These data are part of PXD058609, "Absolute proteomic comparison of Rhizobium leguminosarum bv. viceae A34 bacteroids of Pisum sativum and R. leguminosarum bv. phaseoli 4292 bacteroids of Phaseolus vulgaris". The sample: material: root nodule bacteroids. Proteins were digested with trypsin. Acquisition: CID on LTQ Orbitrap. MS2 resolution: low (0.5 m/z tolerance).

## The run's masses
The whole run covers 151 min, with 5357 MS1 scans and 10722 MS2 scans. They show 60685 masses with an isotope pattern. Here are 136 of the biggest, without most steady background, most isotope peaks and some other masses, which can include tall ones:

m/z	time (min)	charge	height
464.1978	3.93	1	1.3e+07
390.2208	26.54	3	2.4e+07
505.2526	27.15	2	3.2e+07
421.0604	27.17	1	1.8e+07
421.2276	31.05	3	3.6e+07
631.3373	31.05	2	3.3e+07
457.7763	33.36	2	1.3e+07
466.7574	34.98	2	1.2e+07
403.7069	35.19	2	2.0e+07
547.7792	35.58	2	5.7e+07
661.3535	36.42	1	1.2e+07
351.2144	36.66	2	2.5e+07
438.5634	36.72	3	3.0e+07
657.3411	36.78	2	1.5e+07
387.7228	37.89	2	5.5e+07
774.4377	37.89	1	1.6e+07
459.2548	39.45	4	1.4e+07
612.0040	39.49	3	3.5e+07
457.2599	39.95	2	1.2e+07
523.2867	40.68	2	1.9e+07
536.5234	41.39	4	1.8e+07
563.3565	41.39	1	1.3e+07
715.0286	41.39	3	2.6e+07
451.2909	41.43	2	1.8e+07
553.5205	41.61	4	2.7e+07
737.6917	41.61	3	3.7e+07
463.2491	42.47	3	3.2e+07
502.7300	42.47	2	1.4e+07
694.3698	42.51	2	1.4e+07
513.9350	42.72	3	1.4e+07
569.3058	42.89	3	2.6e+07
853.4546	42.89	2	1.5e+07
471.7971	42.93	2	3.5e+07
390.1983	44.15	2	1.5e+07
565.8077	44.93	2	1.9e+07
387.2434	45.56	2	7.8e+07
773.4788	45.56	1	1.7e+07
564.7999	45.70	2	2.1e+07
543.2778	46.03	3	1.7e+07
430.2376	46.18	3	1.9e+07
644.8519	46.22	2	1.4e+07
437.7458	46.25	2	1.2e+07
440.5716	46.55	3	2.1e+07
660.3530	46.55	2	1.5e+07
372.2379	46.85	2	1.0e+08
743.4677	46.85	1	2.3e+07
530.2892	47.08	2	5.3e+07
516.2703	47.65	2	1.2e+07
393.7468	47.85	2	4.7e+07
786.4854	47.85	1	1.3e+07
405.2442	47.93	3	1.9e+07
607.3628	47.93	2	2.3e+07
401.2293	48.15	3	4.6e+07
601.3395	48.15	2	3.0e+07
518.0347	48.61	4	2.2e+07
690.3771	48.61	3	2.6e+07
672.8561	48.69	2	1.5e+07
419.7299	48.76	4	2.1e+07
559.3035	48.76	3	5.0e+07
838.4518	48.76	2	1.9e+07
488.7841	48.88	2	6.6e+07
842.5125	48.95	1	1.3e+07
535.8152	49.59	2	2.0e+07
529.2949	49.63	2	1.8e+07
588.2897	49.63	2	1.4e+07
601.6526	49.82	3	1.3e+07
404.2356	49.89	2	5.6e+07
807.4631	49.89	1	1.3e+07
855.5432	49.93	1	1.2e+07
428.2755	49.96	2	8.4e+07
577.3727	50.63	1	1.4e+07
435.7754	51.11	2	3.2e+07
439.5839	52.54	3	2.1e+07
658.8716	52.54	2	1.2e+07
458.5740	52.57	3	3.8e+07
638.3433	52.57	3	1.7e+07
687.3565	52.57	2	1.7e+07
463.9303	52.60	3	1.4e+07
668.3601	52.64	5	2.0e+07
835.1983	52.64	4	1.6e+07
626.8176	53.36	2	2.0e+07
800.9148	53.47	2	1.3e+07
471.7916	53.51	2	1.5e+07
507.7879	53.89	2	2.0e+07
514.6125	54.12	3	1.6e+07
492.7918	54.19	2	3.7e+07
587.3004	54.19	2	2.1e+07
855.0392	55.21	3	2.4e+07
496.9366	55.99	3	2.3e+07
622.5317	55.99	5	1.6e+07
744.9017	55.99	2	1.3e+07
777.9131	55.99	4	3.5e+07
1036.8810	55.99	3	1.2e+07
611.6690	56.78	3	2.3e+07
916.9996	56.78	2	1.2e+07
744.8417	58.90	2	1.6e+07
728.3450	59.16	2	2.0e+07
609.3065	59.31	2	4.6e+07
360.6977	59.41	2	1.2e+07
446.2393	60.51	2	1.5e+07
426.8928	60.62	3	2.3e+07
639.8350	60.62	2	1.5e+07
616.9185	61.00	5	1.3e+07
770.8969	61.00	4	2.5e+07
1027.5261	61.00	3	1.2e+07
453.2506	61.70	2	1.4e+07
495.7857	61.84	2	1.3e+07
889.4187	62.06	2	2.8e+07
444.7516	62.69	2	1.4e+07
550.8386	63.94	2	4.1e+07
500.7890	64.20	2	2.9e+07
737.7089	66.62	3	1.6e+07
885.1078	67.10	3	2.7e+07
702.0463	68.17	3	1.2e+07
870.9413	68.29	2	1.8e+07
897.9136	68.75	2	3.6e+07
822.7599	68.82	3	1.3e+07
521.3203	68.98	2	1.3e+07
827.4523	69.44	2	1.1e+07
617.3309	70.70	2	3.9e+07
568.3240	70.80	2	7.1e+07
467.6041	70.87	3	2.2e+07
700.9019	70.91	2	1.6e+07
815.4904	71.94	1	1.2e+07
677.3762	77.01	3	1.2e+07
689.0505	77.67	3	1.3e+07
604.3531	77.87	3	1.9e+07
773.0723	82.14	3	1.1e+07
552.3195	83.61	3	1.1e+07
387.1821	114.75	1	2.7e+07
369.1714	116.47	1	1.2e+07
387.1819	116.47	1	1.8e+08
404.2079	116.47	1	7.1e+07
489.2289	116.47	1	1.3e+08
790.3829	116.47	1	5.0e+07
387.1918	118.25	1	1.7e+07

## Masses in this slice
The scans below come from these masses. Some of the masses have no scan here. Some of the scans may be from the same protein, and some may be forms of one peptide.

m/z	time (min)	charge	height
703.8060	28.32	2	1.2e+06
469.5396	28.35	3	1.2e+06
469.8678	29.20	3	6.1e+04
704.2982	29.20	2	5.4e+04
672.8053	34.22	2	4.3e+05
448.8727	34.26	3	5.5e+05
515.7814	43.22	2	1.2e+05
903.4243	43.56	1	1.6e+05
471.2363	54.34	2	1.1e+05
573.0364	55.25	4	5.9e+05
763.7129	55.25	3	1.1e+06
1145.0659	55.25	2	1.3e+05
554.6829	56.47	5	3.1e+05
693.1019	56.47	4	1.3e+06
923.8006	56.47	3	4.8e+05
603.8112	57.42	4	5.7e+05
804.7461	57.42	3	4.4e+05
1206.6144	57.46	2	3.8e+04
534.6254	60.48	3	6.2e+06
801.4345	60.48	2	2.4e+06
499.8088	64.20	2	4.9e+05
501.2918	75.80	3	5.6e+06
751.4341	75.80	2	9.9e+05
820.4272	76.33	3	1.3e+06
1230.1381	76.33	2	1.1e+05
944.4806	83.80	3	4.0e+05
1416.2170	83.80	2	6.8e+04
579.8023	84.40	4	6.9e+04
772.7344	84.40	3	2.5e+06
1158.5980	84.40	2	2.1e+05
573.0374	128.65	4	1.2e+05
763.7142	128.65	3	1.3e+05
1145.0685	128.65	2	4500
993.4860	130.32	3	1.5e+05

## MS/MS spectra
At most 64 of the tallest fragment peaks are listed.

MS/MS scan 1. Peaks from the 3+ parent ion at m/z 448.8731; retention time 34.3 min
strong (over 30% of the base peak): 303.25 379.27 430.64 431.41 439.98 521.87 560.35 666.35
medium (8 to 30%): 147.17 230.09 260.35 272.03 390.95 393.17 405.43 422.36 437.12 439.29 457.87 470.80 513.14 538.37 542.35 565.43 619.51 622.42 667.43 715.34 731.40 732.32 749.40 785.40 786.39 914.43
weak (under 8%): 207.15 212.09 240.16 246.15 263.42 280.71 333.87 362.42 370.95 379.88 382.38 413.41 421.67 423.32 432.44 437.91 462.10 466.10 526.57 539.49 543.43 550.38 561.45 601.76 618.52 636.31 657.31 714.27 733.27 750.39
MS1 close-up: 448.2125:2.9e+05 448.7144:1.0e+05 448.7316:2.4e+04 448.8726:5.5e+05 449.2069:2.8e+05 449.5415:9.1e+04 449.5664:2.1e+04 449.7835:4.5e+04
Candidate sequences:
#1 KFEC(+57.02)GYEQGAR (99%)
Protein: BMP family ABC transporter substrate-binding protein (DLJ82_3182, A0A2Z4YL06)
Assigned peaks: 246.15: y_2 | 280.71: y_5++ | 303.25: y_3 | 362.42: y_6++ | 390.95: y_7++ | 393.17: b_6++ | 405.43: b_3 | 431.41: y_4 | 432.44: y_4 iso1 | 457.87: b_7++ | 470.80: y_8++ | 521.87: b_8++ | 550.38: b_9++ | 560.35: y_5 | 561.45: y_5 iso1 | 565.43: b_4 | 622.42: b_5 | 785.40: b_6 | 786.39: b_6 iso1 | 914.43: b_7

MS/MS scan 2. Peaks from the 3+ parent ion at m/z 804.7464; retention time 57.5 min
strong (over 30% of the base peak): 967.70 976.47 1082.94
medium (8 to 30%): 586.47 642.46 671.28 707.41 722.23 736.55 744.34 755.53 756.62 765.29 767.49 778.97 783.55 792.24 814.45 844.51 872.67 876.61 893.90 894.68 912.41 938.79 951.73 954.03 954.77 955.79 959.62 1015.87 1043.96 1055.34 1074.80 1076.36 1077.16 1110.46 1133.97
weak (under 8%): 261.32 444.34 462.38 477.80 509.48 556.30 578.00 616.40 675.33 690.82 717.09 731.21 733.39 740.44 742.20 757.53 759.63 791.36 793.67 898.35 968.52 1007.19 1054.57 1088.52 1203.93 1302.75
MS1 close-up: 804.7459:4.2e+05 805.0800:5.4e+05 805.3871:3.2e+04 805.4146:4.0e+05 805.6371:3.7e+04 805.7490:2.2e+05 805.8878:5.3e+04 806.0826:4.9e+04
Candidate sequences:
#1 FTGGVQALGVKEDGVGAAIDEHNK (99%)
Protein: BMP family ABC transporter substrate-binding protein (DLJ82_3182, A0A2Z4YL06)
Assigned peaks: 261.32: y_2 | 444.34: b_5-H2O | 462.38: b_5 | 477.80: y_9++ | 509.48: y_4-H2O | 642.46: y_5 | 742.20: y_14++ | 755.53: y_6 | 814.45: b_9-NH3 | 876.61: y_17++ | 912.41: y_18++ | 954.77: y_9 | 955.79: y_9 iso1 | 976.47: y_19++ | 1082.94: y_22++ | 1110.46: y_11 | 1133.97: b_23++ | 1302.75: b_13

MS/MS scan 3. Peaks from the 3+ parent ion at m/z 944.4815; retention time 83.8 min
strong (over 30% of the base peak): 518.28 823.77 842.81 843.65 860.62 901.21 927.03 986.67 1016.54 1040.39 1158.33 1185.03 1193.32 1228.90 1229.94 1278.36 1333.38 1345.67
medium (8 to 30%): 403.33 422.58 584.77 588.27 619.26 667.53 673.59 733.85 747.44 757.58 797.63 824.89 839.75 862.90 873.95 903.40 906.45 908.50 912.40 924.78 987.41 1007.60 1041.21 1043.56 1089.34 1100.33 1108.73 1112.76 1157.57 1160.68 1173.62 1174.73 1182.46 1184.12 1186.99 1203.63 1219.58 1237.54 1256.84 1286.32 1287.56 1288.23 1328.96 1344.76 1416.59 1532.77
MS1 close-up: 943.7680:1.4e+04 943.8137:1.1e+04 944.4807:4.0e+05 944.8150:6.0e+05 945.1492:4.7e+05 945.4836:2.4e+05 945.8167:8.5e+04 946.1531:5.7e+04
Candidate sequences:
#1 NQIDQGADVVYAAAGATGLGVLQTAADNK (90%)
Protein: BMP family ABC transporter substrate-binding protein (DLJ82_3182, A0A2Z4YL06)
Assigned peaks: 518.28: y_5 | 619.26: y_6 | 747.44: y_7 | 823.77: b_17++ | 860.62: y_8 | 908.50: b_19++ | 986.67: b_21++ | 1016.54: y_10 | 1040.39: b_10 | 1041.21: b_10 iso1 | 1157.57: b_24++ | 1184.12: b_25-H2O++ | 1193.32: b_25++ | 1203.63: b_11 | 1228.90: b_26++ | 1286.32: b_27++ or y_27-H2O++ | 1287.56: y_13 | 1345.67: b_13 | 1416.59: b_14

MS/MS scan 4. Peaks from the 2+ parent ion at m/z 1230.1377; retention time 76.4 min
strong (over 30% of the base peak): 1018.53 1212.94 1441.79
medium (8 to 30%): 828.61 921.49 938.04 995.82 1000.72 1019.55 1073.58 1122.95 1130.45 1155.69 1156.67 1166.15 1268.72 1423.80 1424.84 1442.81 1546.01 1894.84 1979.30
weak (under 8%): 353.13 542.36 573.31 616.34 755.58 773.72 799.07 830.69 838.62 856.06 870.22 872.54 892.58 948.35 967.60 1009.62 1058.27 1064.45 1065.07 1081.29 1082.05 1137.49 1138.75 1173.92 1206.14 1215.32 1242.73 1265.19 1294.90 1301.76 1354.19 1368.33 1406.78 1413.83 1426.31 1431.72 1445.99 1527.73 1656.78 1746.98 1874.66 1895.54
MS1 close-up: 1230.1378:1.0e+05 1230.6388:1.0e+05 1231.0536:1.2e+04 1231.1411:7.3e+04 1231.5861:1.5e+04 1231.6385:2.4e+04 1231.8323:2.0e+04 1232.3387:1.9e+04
Candidate sequences:
#1 LSIGVDSNQNYLHPGSVLTSMVK (99%)
Protein: BMP family ABC transporter substrate-binding protein (DLJ82_3182, A0A2Z4YL06)
Assigned peaks: 353.13: b_4-H2O | 828.61: y_15-H2O++ | 921.49: y_9 | 938.04: y_17++ | 995.82: y_18++ | 1000.72: y_10-H2O or a_10 | 1018.53: y_10 | 1019.55: y_10 iso1 | 1073.58: y_20++ | 1130.45: y_21++ | 1137.49: y_11-H2O | 1138.75: y_11-NH3 | 1155.69: y_11 | 1156.67: y_11 iso1 | 1268.72: y_12 | 1423.80: b_13-H2O | 1424.84: b_13-H2O iso1 | 1431.72: y_13 | 1441.79: b_13 | 1442.81: b_13 iso1 | 1527.73: y_14-H2O | 1546.01: y_14 | 1656.78: y_15-NH3 | 1894.84: b_18

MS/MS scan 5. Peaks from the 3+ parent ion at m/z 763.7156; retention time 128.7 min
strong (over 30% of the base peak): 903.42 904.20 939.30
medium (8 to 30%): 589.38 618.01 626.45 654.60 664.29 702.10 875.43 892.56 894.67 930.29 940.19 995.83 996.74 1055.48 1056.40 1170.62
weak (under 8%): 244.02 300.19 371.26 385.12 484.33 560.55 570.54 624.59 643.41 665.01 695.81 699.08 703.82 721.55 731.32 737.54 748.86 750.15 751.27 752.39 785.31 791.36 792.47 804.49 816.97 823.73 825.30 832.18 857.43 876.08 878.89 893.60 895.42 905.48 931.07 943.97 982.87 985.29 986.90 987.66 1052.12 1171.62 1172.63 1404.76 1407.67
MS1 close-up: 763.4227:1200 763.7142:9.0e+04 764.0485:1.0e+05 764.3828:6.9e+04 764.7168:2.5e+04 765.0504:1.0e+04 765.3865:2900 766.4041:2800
Candidate sequences:
#1 ADIIAGTIKVHDYTSDNAC(+57.02)PK (99%)
Protein: BMP family ABC transporter substrate-binding protein (DLJ82_3182, A0A2Z4YL06)
Assigned peaks: 300.19: b_3 | 484.33: b_5 | 560.55: b_11++ | 589.38: y_5 | 618.01: b_12++ | 626.45: y_17+++ | 654.60: y_11++ | 664.29: y_18+++ | 702.10: y_19+++ | 737.54: b_8-H2O | 750.15: b_14++ | 791.36: y_7 | 892.56: y_8 | 893.60: y_8 iso1 | 894.67: y_16-H2O++ | 903.42: y_16++ | 930.29: y_17-H2O++ | 939.30: y_17++ | 982.87: b_10 | 995.83: y_18++ | 1052.12: y_19++ | 1055.48: y_9 | 1056.40: y_9 iso1 | 1170.62: y_10 | 1171.62: y_10 iso1

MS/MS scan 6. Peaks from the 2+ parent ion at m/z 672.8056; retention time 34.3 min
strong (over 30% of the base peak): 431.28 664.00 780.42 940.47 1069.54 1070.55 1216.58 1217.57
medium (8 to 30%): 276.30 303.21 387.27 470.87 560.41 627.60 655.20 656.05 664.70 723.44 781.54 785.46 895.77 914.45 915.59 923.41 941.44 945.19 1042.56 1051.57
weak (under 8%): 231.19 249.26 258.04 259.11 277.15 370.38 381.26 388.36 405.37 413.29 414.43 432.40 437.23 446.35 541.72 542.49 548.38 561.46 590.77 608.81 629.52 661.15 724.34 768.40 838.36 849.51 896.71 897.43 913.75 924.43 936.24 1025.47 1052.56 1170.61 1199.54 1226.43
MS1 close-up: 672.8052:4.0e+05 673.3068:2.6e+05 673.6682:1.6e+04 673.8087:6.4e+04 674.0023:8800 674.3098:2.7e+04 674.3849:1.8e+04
Same neutral mass as scan 1, at another charge and at about the same time. Shared peaks include scan 1's b_3, b_6, b_7, y_3, y_4, y_5 and y_8++.
Candidate sequences:
#1 KFEC(+57.02)GYEQGAR (99%)
Protein: BMP family ABC transporter substrate-binding protein (DLJ82_3182, A0A2Z4YL06)
Assigned peaks: 259.11: b_2-NH3 | 276.30: b_2 | 303.21: y_3 | 387.27: b_3-H2O | 405.37: b_3 | 413.29: y_4-H2O | 431.28: y_4 | 432.40: y_4 iso1 | 470.87: y_8++ | 548.38: b_4-NH3 | 560.41: y_5 | 561.46: y_5 iso1 | 608.81: y_10++ | 664.00: precursor-H2O++ | 664.70: precursor-NH3++ | 723.44: y_6 | 724.34: y_6 iso1 | 768.40: b_6-NH3 | 780.42: y_7 | 781.54: y_7 iso1 | 785.46: b_6 | 897.43: b_7-NH3 | 914.45: b_7 | 915.59: b_7 iso1 | 923.41: y_8-NH3 | 924.43: y_8-NH3 iso1 | 940.47: y_8 | 941.44: y_8 iso1 | 1025.47: b_8-NH3 | 1042.56: b_8 | 1051.57: y_9-H2O | 1069.54: y_9 | 1070.55: y_9 iso1 | 1170.61: b_10 | 1199.54: y_10-NH3 | 1216.58: y_10 | 1217.57: y_10 iso1

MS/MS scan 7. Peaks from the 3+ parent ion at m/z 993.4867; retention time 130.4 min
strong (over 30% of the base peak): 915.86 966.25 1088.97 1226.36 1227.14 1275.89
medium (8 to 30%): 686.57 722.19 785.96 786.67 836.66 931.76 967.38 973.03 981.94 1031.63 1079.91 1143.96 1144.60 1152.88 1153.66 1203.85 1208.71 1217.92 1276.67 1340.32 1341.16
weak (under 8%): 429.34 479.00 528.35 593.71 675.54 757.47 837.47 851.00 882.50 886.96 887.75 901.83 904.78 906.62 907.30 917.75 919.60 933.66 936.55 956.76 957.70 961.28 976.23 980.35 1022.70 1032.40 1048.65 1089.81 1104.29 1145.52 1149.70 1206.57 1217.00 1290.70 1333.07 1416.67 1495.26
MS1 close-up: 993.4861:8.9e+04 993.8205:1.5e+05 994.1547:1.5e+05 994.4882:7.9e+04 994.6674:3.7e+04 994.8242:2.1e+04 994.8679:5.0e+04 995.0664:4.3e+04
Candidate sequences:
#1 ADIEVFQNMTGTTGAAWNDPVRGGELTK (99%)
Protein: BMP family ABC transporter substrate-binding protein (DLJ82_3182, A0A2Z4YL06)
Assigned peaks: 429.34: b_4 | 479.00: y_9++ | 528.35: b_5 | 686.57: y_12++ | 722.19: y_13++ | 757.47: y_14++ | 785.96: y_15++ | 836.66: y_16++ | 886.96: y_17++ | 915.86: y_18++ | 931.76: y_26+++ | 966.25: y_19++ | 1031.63: y_20++ | 1048.65: b_9 | 1088.97: y_21++ | 1143.96: y_22-H2O++ or y_22-NH3++ | 1149.70: b_10 | 1152.88: y_22++ | 1206.57: b_11 | 1226.36: y_23++ | 1275.89: y_24++ | 1340.32: y_25++ | 1416.67: b_27++

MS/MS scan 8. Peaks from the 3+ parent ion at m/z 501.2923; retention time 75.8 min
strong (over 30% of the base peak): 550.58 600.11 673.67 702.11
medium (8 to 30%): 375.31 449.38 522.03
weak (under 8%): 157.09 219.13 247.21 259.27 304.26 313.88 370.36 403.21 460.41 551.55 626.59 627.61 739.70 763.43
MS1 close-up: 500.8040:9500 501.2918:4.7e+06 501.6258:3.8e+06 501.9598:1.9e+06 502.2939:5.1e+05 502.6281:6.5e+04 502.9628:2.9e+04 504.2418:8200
Candidate sequences:
#1 VGFVGGMDIPLIRK (99%)
Protein: BMP family ABC transporter substrate-binding protein (DLJ82_3182, A0A2Z4YL06)
Assigned peaks: 259.27: b_6++ | 304.26: b_3 | 313.88: y_5++ | 370.36: y_6++ | 375.31: a_4 | 403.21: b_4 | 449.38: y_12+++ | 460.41: b_5 | 522.03: y_9++ | 550.58: y_10++ | 600.11: y_11++ | 626.59: y_5 | 627.61: y_5 iso1 | 673.67: y_12++ | 702.11: y_13++ | 763.43: b_8

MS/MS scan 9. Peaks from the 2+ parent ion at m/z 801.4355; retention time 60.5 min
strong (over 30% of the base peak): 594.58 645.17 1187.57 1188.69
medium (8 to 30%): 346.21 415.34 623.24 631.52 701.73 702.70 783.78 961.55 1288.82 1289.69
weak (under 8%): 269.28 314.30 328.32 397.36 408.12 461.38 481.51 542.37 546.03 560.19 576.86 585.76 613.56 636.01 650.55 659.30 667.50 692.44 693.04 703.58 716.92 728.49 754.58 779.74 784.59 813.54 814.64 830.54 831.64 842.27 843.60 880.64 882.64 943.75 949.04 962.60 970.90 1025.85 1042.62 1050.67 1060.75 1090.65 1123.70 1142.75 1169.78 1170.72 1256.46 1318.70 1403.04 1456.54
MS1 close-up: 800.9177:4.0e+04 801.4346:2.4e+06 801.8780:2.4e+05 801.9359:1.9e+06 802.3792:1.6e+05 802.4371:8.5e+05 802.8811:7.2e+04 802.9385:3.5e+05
Candidate sequences:
#1 SLITPEMQAAVDKAK (99%)
Protein: BMP family ABC transporter substrate-binding protein (DLJ82_3182, A0A2Z4YL06)
Assigned peaks: 314.30: b_3 | 328.32: y_3-H2O | 346.21: y_3 | 397.36: b_4-H2O | 415.34: b_4 | 461.38: y_4 | 481.51: y_9++ | 542.37: y_5-H2O | 546.03: y_10++ | 594.58: y_11++ | 623.24: b_6-H2O | 631.52: y_6 | 645.17: y_12++ | 701.73: y_13++ | 754.58: b_7-H2O | 813.54: y_8-NH3 | 830.54: y_8 | 882.64: b_8-H2O | 961.55: y_9 | 962.60: y_9 iso1 | 1042.62: b_10 | 1090.65: y_10 | 1123.70: b_11-H2O | 1169.78: y_11-H2O | 1170.72: y_11-NH3 | 1187.57: y_11 | 1188.69: y_11 iso1 | 1288.82: y_12

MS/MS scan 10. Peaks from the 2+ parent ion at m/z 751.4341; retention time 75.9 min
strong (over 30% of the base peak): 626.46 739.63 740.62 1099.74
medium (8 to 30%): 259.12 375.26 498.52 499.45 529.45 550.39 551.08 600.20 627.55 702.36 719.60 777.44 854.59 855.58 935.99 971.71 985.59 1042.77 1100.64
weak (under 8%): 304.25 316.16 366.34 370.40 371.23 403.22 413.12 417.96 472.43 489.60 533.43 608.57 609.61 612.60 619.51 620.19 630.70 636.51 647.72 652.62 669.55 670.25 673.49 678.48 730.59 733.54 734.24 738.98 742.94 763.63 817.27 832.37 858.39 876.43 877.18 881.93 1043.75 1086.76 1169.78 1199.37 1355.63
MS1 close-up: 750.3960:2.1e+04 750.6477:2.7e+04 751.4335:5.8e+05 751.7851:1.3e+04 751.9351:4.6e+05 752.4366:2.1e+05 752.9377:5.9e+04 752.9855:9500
Same neutral mass as scan 8, in a different charge state and at about the same time. Recurring here: scan 8's b_3, b_4, y_5, y_10++, y_11++, y_12++ and y_13++.
Candidate sequences:
#1 VGFVGGMDIPLIRK (99%)
Protein: BMP family ABC transporter substrate-binding protein (DLJ82_3182, A0A2Z4YL06)
Assigned peaks: 304.25: b_3 | 375.26: a_4 | 403.22: b_4 | 529.45: y_4 | 550.39: y_10++ | 600.20: y_11++ | 608.57: y_5-H2O | 626.46: y_5 | 627.55: y_5 iso1 | 673.49: y_12++ | 702.36: y_13++ | 739.63: y_6 | 740.62: y_6 iso1 | 854.59: y_7 | 858.39: b_9-H2O | 876.43: b_9 | 985.59: y_8 | 1042.77: y_9 | 1043.75: y_9 iso1 | 1086.76: b_11 | 1099.74: y_10 | 1100.64: y_10 iso1

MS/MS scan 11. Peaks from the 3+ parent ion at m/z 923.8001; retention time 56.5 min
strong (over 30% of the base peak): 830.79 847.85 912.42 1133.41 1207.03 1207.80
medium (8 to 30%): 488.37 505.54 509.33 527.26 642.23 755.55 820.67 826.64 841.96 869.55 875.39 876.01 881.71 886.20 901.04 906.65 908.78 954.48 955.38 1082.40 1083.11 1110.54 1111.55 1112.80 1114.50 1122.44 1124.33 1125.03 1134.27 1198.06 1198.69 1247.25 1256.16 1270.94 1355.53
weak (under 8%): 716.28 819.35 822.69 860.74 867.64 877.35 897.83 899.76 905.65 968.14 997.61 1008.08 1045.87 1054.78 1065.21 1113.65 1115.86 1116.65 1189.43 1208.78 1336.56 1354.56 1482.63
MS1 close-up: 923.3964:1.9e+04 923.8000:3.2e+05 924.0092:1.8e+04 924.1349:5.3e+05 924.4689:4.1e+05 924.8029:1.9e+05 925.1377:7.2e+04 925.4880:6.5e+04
Against scan 2, the neutral mass is about 357.16 Da heavier. Recurring here: scan 2's y_5, y_6, y_9, y_11 and y_18++. Shifted by that mass: that scan's b_5 to 819.35 (b_8 here).
Candidate sequences:
#1 NDKFTGGVQALGVKEDGVGAAIDEHNK (99%)
Protein: BMP family ABC transporter substrate-binding protein (DLJ82_3182, A0A2Z4YL06)
Assigned peaks: 509.33: y_4-H2O | 527.26: y_4 | 642.23: y_5 | 755.55: y_6 | 819.35: b_8 | 826.64: y_7 | 830.79: b_16++ | 847.85: y_25+++ | 867.64: y_17-H2O++ | 875.39: b_26+++ | 908.78: b_18++ | 912.42: y_18++ | 954.48: y_9 | 955.38: y_9 iso1 | 1008.08: b_21++ | 1082.40: y_22++ | 1110.54: y_11 | 1111.55: y_11 iso1 | 1114.50: b_11-NH3 | 1122.44: b_23++ | 1133.41: y_23++ | 1207.03: y_24++ | 1270.94: y_25++ | 1336.56: y_13-H2O | 1354.56: y_13 | 1482.63: y_14

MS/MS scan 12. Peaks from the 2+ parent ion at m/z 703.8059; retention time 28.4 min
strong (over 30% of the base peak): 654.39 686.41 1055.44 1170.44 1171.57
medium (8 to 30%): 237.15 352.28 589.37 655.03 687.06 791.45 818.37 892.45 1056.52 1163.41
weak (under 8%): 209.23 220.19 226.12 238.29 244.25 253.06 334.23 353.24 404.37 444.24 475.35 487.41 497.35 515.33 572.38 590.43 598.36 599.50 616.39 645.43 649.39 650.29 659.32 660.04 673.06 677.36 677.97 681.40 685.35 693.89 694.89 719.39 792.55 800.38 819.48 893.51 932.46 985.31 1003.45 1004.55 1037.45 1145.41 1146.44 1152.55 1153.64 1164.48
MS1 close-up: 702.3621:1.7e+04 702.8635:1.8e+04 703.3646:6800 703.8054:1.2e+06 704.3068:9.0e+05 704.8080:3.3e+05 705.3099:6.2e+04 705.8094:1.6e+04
Relative to scan 5, the neutral mass is about 882.53 Da lighter. The peaks in common include that scan's y_5, y_7, y_8, y_9, y_10 and y_11++.
Candidate sequences:
#1 VHDYTSDNAC(+57.02)PK (99%)
Protein: BMP family ABC transporter substrate-binding protein (DLJ82_3182, A0A2Z4YL06)
Assigned peaks: 237.15: b_2 | 244.25: y_2 | 334.23: b_3-H2O | 352.28: b_3 | 353.24: b_3 iso1 | 404.37: y_3 | 475.35: y_4 | 487.41: a_4 | 515.33: b_4 | 589.37: y_5 | 590.43: y_5 iso1 | 598.36: b_5-H2O | 599.50: b_5-H2O iso1 | 616.39: b_5 | 654.39: y_11++ | 685.35: b_6-H2O | 694.89: precursor-H2O++ | 791.45: y_7 | 792.55: y_7 iso1 | 818.37: b_7 | 819.48: b_7 iso1 | 892.45: y_8 | 893.51: y_8 iso1 | 932.46: b_8 | 1003.45: b_9 | 1004.55: b_9 iso1 | 1037.45: y_9-H2O | 1055.44: y_9 | 1056.52: y_9 iso1 | 1152.55: y_10-H2O | 1163.41: b_10 | 1164.48: b_10 iso1 | 1170.44: y_10 | 1171.57: y_10 iso1

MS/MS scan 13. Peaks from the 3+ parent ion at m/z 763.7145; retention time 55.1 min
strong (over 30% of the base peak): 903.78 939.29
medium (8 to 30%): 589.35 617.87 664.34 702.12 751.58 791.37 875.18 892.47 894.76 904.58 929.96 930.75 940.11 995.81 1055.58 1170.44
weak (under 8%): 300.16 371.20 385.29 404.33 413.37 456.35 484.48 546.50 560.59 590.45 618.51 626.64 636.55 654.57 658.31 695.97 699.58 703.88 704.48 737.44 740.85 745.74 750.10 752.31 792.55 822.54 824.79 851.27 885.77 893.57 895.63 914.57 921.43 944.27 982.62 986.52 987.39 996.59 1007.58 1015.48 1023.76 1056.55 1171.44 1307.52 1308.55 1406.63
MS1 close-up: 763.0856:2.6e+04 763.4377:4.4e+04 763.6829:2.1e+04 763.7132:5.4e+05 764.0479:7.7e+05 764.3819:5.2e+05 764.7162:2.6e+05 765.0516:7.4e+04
The same precursor as scan 5, but 74 min earlier. The peaks in common include scan 5's y_9, y_10, y_11++, y_16++, y_17++, y_18++, y_18+++ and y_19+++.
Candidate sequences:
#1 ADIIAGTIKVHDYTSDNAC(+57.02)PK (99%)
Protein: BMP family ABC transporter substrate-binding protein (DLJ82_3182, A0A2Z4YL06)
Assigned peaks: 300.16: b_3 | 385.29: a_4 | 404.33: y_3 | 413.37: b_4 | 456.35: a_5 | 484.48: b_5 | 560.59: b_11++ | 589.35: y_5 | 590.45: y_5 iso1 | 617.87: b_12++ | 654.57: y_11++ | 664.34: y_18+++ | 699.58: b_13++ | 702.12: y_19+++ | 703.88: y_12++ | 737.44: b_8-H2O | 750.10: b_14++ | 791.37: y_7 | 792.55: y_7 iso1 | 875.18: y_15++ | 892.47: y_8 | 893.57: y_8 iso1 | 894.76: y_16-H2O++ | 903.78: y_16++ | 929.96: y_17-H2O++ | 939.29: y_17++ | 982.62: b_10 | 995.81: y_18++ | 1023.76: b_19++ | 1055.58: y_9 | 1056.55: y_9 iso1 | 1170.44: y_10 | 1171.44: y_10 iso1 | 1307.52: y_11 | 1308.55: y_11 iso1 | 1406.63: y_12

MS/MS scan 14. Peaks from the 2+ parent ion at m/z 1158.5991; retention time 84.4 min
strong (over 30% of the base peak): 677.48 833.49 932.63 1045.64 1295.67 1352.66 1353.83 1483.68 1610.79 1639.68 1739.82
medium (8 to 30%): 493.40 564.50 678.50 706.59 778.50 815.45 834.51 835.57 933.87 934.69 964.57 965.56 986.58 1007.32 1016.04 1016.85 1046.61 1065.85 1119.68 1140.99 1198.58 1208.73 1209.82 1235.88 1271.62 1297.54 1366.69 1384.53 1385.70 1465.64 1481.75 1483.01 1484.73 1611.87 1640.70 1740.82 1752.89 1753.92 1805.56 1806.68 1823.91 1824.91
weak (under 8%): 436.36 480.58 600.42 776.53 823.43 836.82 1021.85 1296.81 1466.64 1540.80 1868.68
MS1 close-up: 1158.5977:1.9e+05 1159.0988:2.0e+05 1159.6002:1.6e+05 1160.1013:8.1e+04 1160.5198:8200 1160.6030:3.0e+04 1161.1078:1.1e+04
Candidate sequences:
#1 SVVYKEEEGSYLVGVLAGMASK (99%)
Protein: BMP family ABC transporter substrate-binding protein (DLJ82_3182, A0A2Z4YL06)
Assigned peaks: 436.36: y_4 | 493.40: y_5 | 564.50: y_6 | 677.48: y_7 | 678.50: y_7 iso1 | 706.59: b_6 | 776.53: y_8 | 815.45: y_9-H2O | 833.49: y_9 | 834.51: y_9 iso1 | 932.63: y_10 | 934.69: y_18++ | 964.57: b_8 | 965.56: b_8 iso1 | 1016.04: y_19++ | 1045.64: y_11 | 1046.61: y_11 iso1 | 1065.85: y_20++ | 1208.73: y_12 | 1209.82: y_12 iso1 | 1271.62: b_11 | 1295.67: y_13 | 1296.81: y_13 iso1 | 1352.66: y_14 | 1353.83: y_14 iso1 | 1366.69: b_12-H2O | 1384.53: b_12 | 1385.70: b_12 iso1 | 1465.64: b_13-H2O | 1481.75: y_15 | 1483.68: b_13 | 1484.73: b_13 iso1 | 1540.80: b_14 | 1610.79: y_16 | 1611.87: y_16 iso1 | 1639.68: b_15 | 1640.70: b_15 iso1 | 1739.82: y_17 | 1740.82: y_17 iso1 | 1752.89: b_16 | 1823.91: b_17 | 1824.91: b_17 iso1

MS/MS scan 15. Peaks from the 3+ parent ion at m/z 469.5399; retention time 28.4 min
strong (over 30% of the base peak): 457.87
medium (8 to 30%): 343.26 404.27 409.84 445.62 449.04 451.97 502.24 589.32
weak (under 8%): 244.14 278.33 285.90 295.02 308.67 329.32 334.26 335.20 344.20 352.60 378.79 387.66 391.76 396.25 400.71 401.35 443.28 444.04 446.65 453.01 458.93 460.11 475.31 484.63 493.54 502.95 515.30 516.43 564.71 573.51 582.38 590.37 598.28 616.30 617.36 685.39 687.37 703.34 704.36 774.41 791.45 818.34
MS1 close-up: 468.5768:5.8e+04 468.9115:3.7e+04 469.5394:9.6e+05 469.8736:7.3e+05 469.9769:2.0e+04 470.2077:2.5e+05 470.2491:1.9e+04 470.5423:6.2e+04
The same neutral mass as scan 12, at another charge and at about the same time. Shared peaks include scan 12's b_4, b_5, b_7, y_2, y_3, y_4 and y_5.
Candidate sequences:
#1 VHDYTSDNAC(+57.02)PK (99%)
Protein: BMP family ABC transporter substrate-binding protein (DLJ82_3182, A0A2Z4YL06)
Assigned peaks: 244.14: y_2 | 308.67: b_5++ | 334.26: b_3-H2O | 343.26: b_6-H2O++ | 396.25: y_7++ | 400.71: b_7-H2O++ | 404.27: y_3 | 409.84: b_7++ | 457.87: b_8-H2O++ | 475.31: y_4 | 502.24: b_9++ | 515.30: b_4 | 516.43: b_4 iso1 | 582.38: b_10++ | 589.32: y_5 | 590.37: y_5 iso1 | 598.28: b_5-H2O | 616.30: b_5 | 617.36: b_5 iso1 | 687.37: y_6-NH3 | 703.34: b_6 | 704.36: y_6 | 818.34: b_7

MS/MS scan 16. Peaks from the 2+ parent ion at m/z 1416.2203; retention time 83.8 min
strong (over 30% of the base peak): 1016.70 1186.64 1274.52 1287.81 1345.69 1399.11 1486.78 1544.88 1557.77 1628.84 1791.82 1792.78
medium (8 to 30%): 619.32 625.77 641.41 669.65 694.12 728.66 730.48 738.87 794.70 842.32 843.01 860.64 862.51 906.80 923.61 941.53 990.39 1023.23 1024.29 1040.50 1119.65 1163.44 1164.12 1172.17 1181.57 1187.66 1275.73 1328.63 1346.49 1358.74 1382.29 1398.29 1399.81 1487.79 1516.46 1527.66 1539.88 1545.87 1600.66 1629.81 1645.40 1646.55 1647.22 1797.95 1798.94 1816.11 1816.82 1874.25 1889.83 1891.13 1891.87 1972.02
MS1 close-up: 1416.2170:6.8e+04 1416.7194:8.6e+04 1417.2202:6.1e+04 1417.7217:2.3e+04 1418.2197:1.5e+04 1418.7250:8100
The same neutral mass as scan 3, in a different charge state and at about the same time. Recurring here: scan 3's b_10, b_13, y_6, y_8, y_10 and y_13.
Candidate sequences:
#1 NQIDQGADVVYAAAGATGLGVLQTAADNK (90%)
Protein: BMP family ABC transporter substrate-binding protein (DLJ82_3182, A0A2Z4YL06)
Assigned peaks: 619.32: y_6 | 842.32: b_8 | 860.64: y_8 | 923.61: b_9-H2O | 941.53: b_9 | 1016.70: y_10 | 1040.50: b_10 | 1186.64: y_12 | 1187.66: y_12 iso1 | 1274.52: b_12 | 1287.81: y_13 | 1328.63: b_13-NH3 | 1345.69: b_13 | 1358.74: y_14 | 1486.78: y_16 | 1487.79: y_16 iso1 | 1527.66: b_16-NH3 | 1539.88: y_17-H2O | 1544.88: b_16 | 1545.87: b_16 iso1 | 1557.77: y_17 | 1628.84: y_18 | 1629.81: y_18 iso1 | 1791.82: y_19 | 1797.95: b_19-H2O | 1798.94: b_19-H2O iso1 | 1891.13: y_20 | 1972.02: b_21

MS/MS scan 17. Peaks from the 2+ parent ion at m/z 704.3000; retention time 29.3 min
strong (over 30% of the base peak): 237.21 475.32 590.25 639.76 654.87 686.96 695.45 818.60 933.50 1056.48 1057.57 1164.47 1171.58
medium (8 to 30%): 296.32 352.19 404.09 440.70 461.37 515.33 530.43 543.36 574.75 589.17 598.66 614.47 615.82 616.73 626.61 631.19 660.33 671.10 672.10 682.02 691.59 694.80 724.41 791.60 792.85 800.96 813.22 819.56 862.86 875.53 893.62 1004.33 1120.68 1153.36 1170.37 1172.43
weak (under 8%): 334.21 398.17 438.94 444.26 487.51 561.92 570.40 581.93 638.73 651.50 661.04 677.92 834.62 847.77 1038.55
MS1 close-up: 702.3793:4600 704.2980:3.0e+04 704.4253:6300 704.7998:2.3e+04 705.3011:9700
Against scan 15, this peptide measures about 0.99 Da heavier. Shared peaks include that scan's b_4, b_7, y_3 and y_4.
Candidate sequences:
#1 VHDYTSDN(+0.98)AC(+57.02)PK (98%)
Protein: BMP family ABC transporter substrate-binding protein (DLJ82_3182, A0A2Z4YL06)
Assigned peaks: 237.21: b_2 | 334.21: b_3-H2O | 352.19: b_3 | 404.09: y_3 | 475.32: y_4 | 515.33: b_4 | 590.25: y_5 | 654.87: y_11++ | 695.45: precursor-H2O++ | 818.60: b_7 | 819.56: b_7 iso1 | 893.62: y_8 | 933.50: b_8 | 1004.33: b_9 | 1038.55: y_9-H2O | 1056.48: y_9 | 1164.47: b_10 | 1171.58: y_10 | 1172.43: y_10 iso1

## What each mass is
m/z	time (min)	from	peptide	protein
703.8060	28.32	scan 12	VHDYTSDNAC(+57.02)PK	BMP family ABC transporter substrate-binding protein (A0A2Z4YL06)
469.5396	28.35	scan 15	VHDYTSDNAC(+57.02)PK	BMP family ABC transporter substrate-binding protein (A0A2Z4YL06)
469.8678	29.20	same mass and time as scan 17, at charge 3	VHDYTSDN(+0.98)AC(+57.02)PK	BMP family ABC transporter substrate-binding protein (A0A2Z4YL06)
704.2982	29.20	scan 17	VHDYTSDN(+0.98)AC(+57.02)PK	BMP family ABC transporter substrate-binding protein (A0A2Z4YL06)
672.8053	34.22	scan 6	KFEC(+57.02)GYEQGAR	BMP family ABC transporter substrate-binding protein (A0A2Z4YL06)
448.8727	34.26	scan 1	KFEC(+57.02)GYEQGAR	BMP family ABC transporter substrate-binding protein (A0A2Z4YL06)
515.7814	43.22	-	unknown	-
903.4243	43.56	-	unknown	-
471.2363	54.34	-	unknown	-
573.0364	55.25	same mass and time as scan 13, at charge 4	ADIIAGTIKVHDYTSDNAC(+57.02)PK	BMP family ABC transporter substrate-binding protein (A0A2Z4YL06)
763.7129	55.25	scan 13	ADIIAGTIKVHDYTSDNAC(+57.02)PK	BMP family ABC transporter substrate-binding protein (A0A2Z4YL06)
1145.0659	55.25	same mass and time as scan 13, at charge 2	ADIIAGTIKVHDYTSDNAC(+57.02)PK	BMP family ABC transporter substrate-binding protein (A0A2Z4YL06)
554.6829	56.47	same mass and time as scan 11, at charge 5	NDKFTGGVQALGVKEDGVGAAIDEHNK	BMP family ABC transporter substrate-binding protein (A0A2Z4YL06)
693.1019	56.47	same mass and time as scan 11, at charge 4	NDKFTGGVQALGVKEDGVGAAIDEHNK	BMP family ABC transporter substrate-binding protein (A0A2Z4YL06)
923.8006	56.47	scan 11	NDKFTGGVQALGVKEDGVGAAIDEHNK	BMP family ABC transporter substrate-binding protein (A0A2Z4YL06)
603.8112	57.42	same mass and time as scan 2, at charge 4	FTGGVQALGVKEDGVGAAIDEHNK	BMP family ABC transporter substrate-binding protein (A0A2Z4YL06)
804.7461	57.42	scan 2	FTGGVQALGVKEDGVGAAIDEHNK	BMP family ABC transporter substrate-binding protein (A0A2Z4YL06)
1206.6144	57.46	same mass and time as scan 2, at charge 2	FTGGVQALGVKEDGVGAAIDEHNK	BMP family ABC transporter substrate-binding protein (A0A2Z4YL06)
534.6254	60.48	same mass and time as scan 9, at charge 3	SLITPEMQAAVDKAK	BMP family ABC transporter substrate-binding protein (A0A2Z4YL06)
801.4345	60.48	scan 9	SLITPEMQAAVDKAK	BMP family ABC transporter substrate-binding protein (A0A2Z4YL06)
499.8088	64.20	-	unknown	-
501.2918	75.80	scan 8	VGFVGGMDIPLIRK	BMP family ABC transporter substrate-binding protein (A0A2Z4YL06)
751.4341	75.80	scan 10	VGFVGGMDIPLIRK	BMP family ABC transporter substrate-binding protein (A0A2Z4YL06)
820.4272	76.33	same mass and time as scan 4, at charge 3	LSIGVDSNQNYLHPGSVLTSMVK	BMP family ABC transporter substrate-binding protein (A0A2Z4YL06)
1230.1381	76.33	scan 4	LSIGVDSNQNYLHPGSVLTSMVK	BMP family ABC transporter substrate-binding protein (A0A2Z4YL06)
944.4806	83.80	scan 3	NQIDQGADVVYAAAGATGLGVLQTAADNK	BMP family ABC transporter substrate-binding protein (A0A2Z4YL06)
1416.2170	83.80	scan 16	NQIDQGADVVYAAAGATGLGVLQTAADNK	BMP family ABC transporter substrate-binding protein (A0A2Z4YL06)
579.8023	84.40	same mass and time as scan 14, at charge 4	SVVYKEEEGSYLVGVLAGMASK	BMP family ABC transporter substrate-binding protein (A0A2Z4YL06)
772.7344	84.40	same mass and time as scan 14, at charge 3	SVVYKEEEGSYLVGVLAGMASK	BMP family ABC transporter substrate-binding protein (A0A2Z4YL06)
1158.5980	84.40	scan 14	SVVYKEEEGSYLVGVLAGMASK	BMP family ABC transporter substrate-binding protein (A0A2Z4YL06)
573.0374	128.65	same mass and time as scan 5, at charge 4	ADIIAGTIKVHDYTSDNAC(+57.02)PK	BMP family ABC transporter substrate-binding protein (A0A2Z4YL06)
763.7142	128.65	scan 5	ADIIAGTIKVHDYTSDNAC(+57.02)PK	BMP family ABC transporter substrate-binding protein (A0A2Z4YL06)
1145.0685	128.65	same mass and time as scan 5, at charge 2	ADIIAGTIKVHDYTSDNAC(+57.02)PK	BMP family ABC transporter substrate-binding protein (A0A2Z4YL06)
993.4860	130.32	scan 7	ADIEVFQNMTGTTGAAWNDPVRGGELTK	BMP family ABC transporter substrate-binding protein (A0A2Z4YL06)

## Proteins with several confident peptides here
- Scans 1, 2, 3, 4, 5, 6, 7, 8, 9, 10, 11, 12, 13, 14, 15, 16 and 17: 11 peptides of BMP family ABC transporter substrate-binding protein (DLJ82_3182, A0A2Z4YL06). These scans cover residues 121-142, 146-169, 173-229, 231-253 and 268-330 of its 330 residues.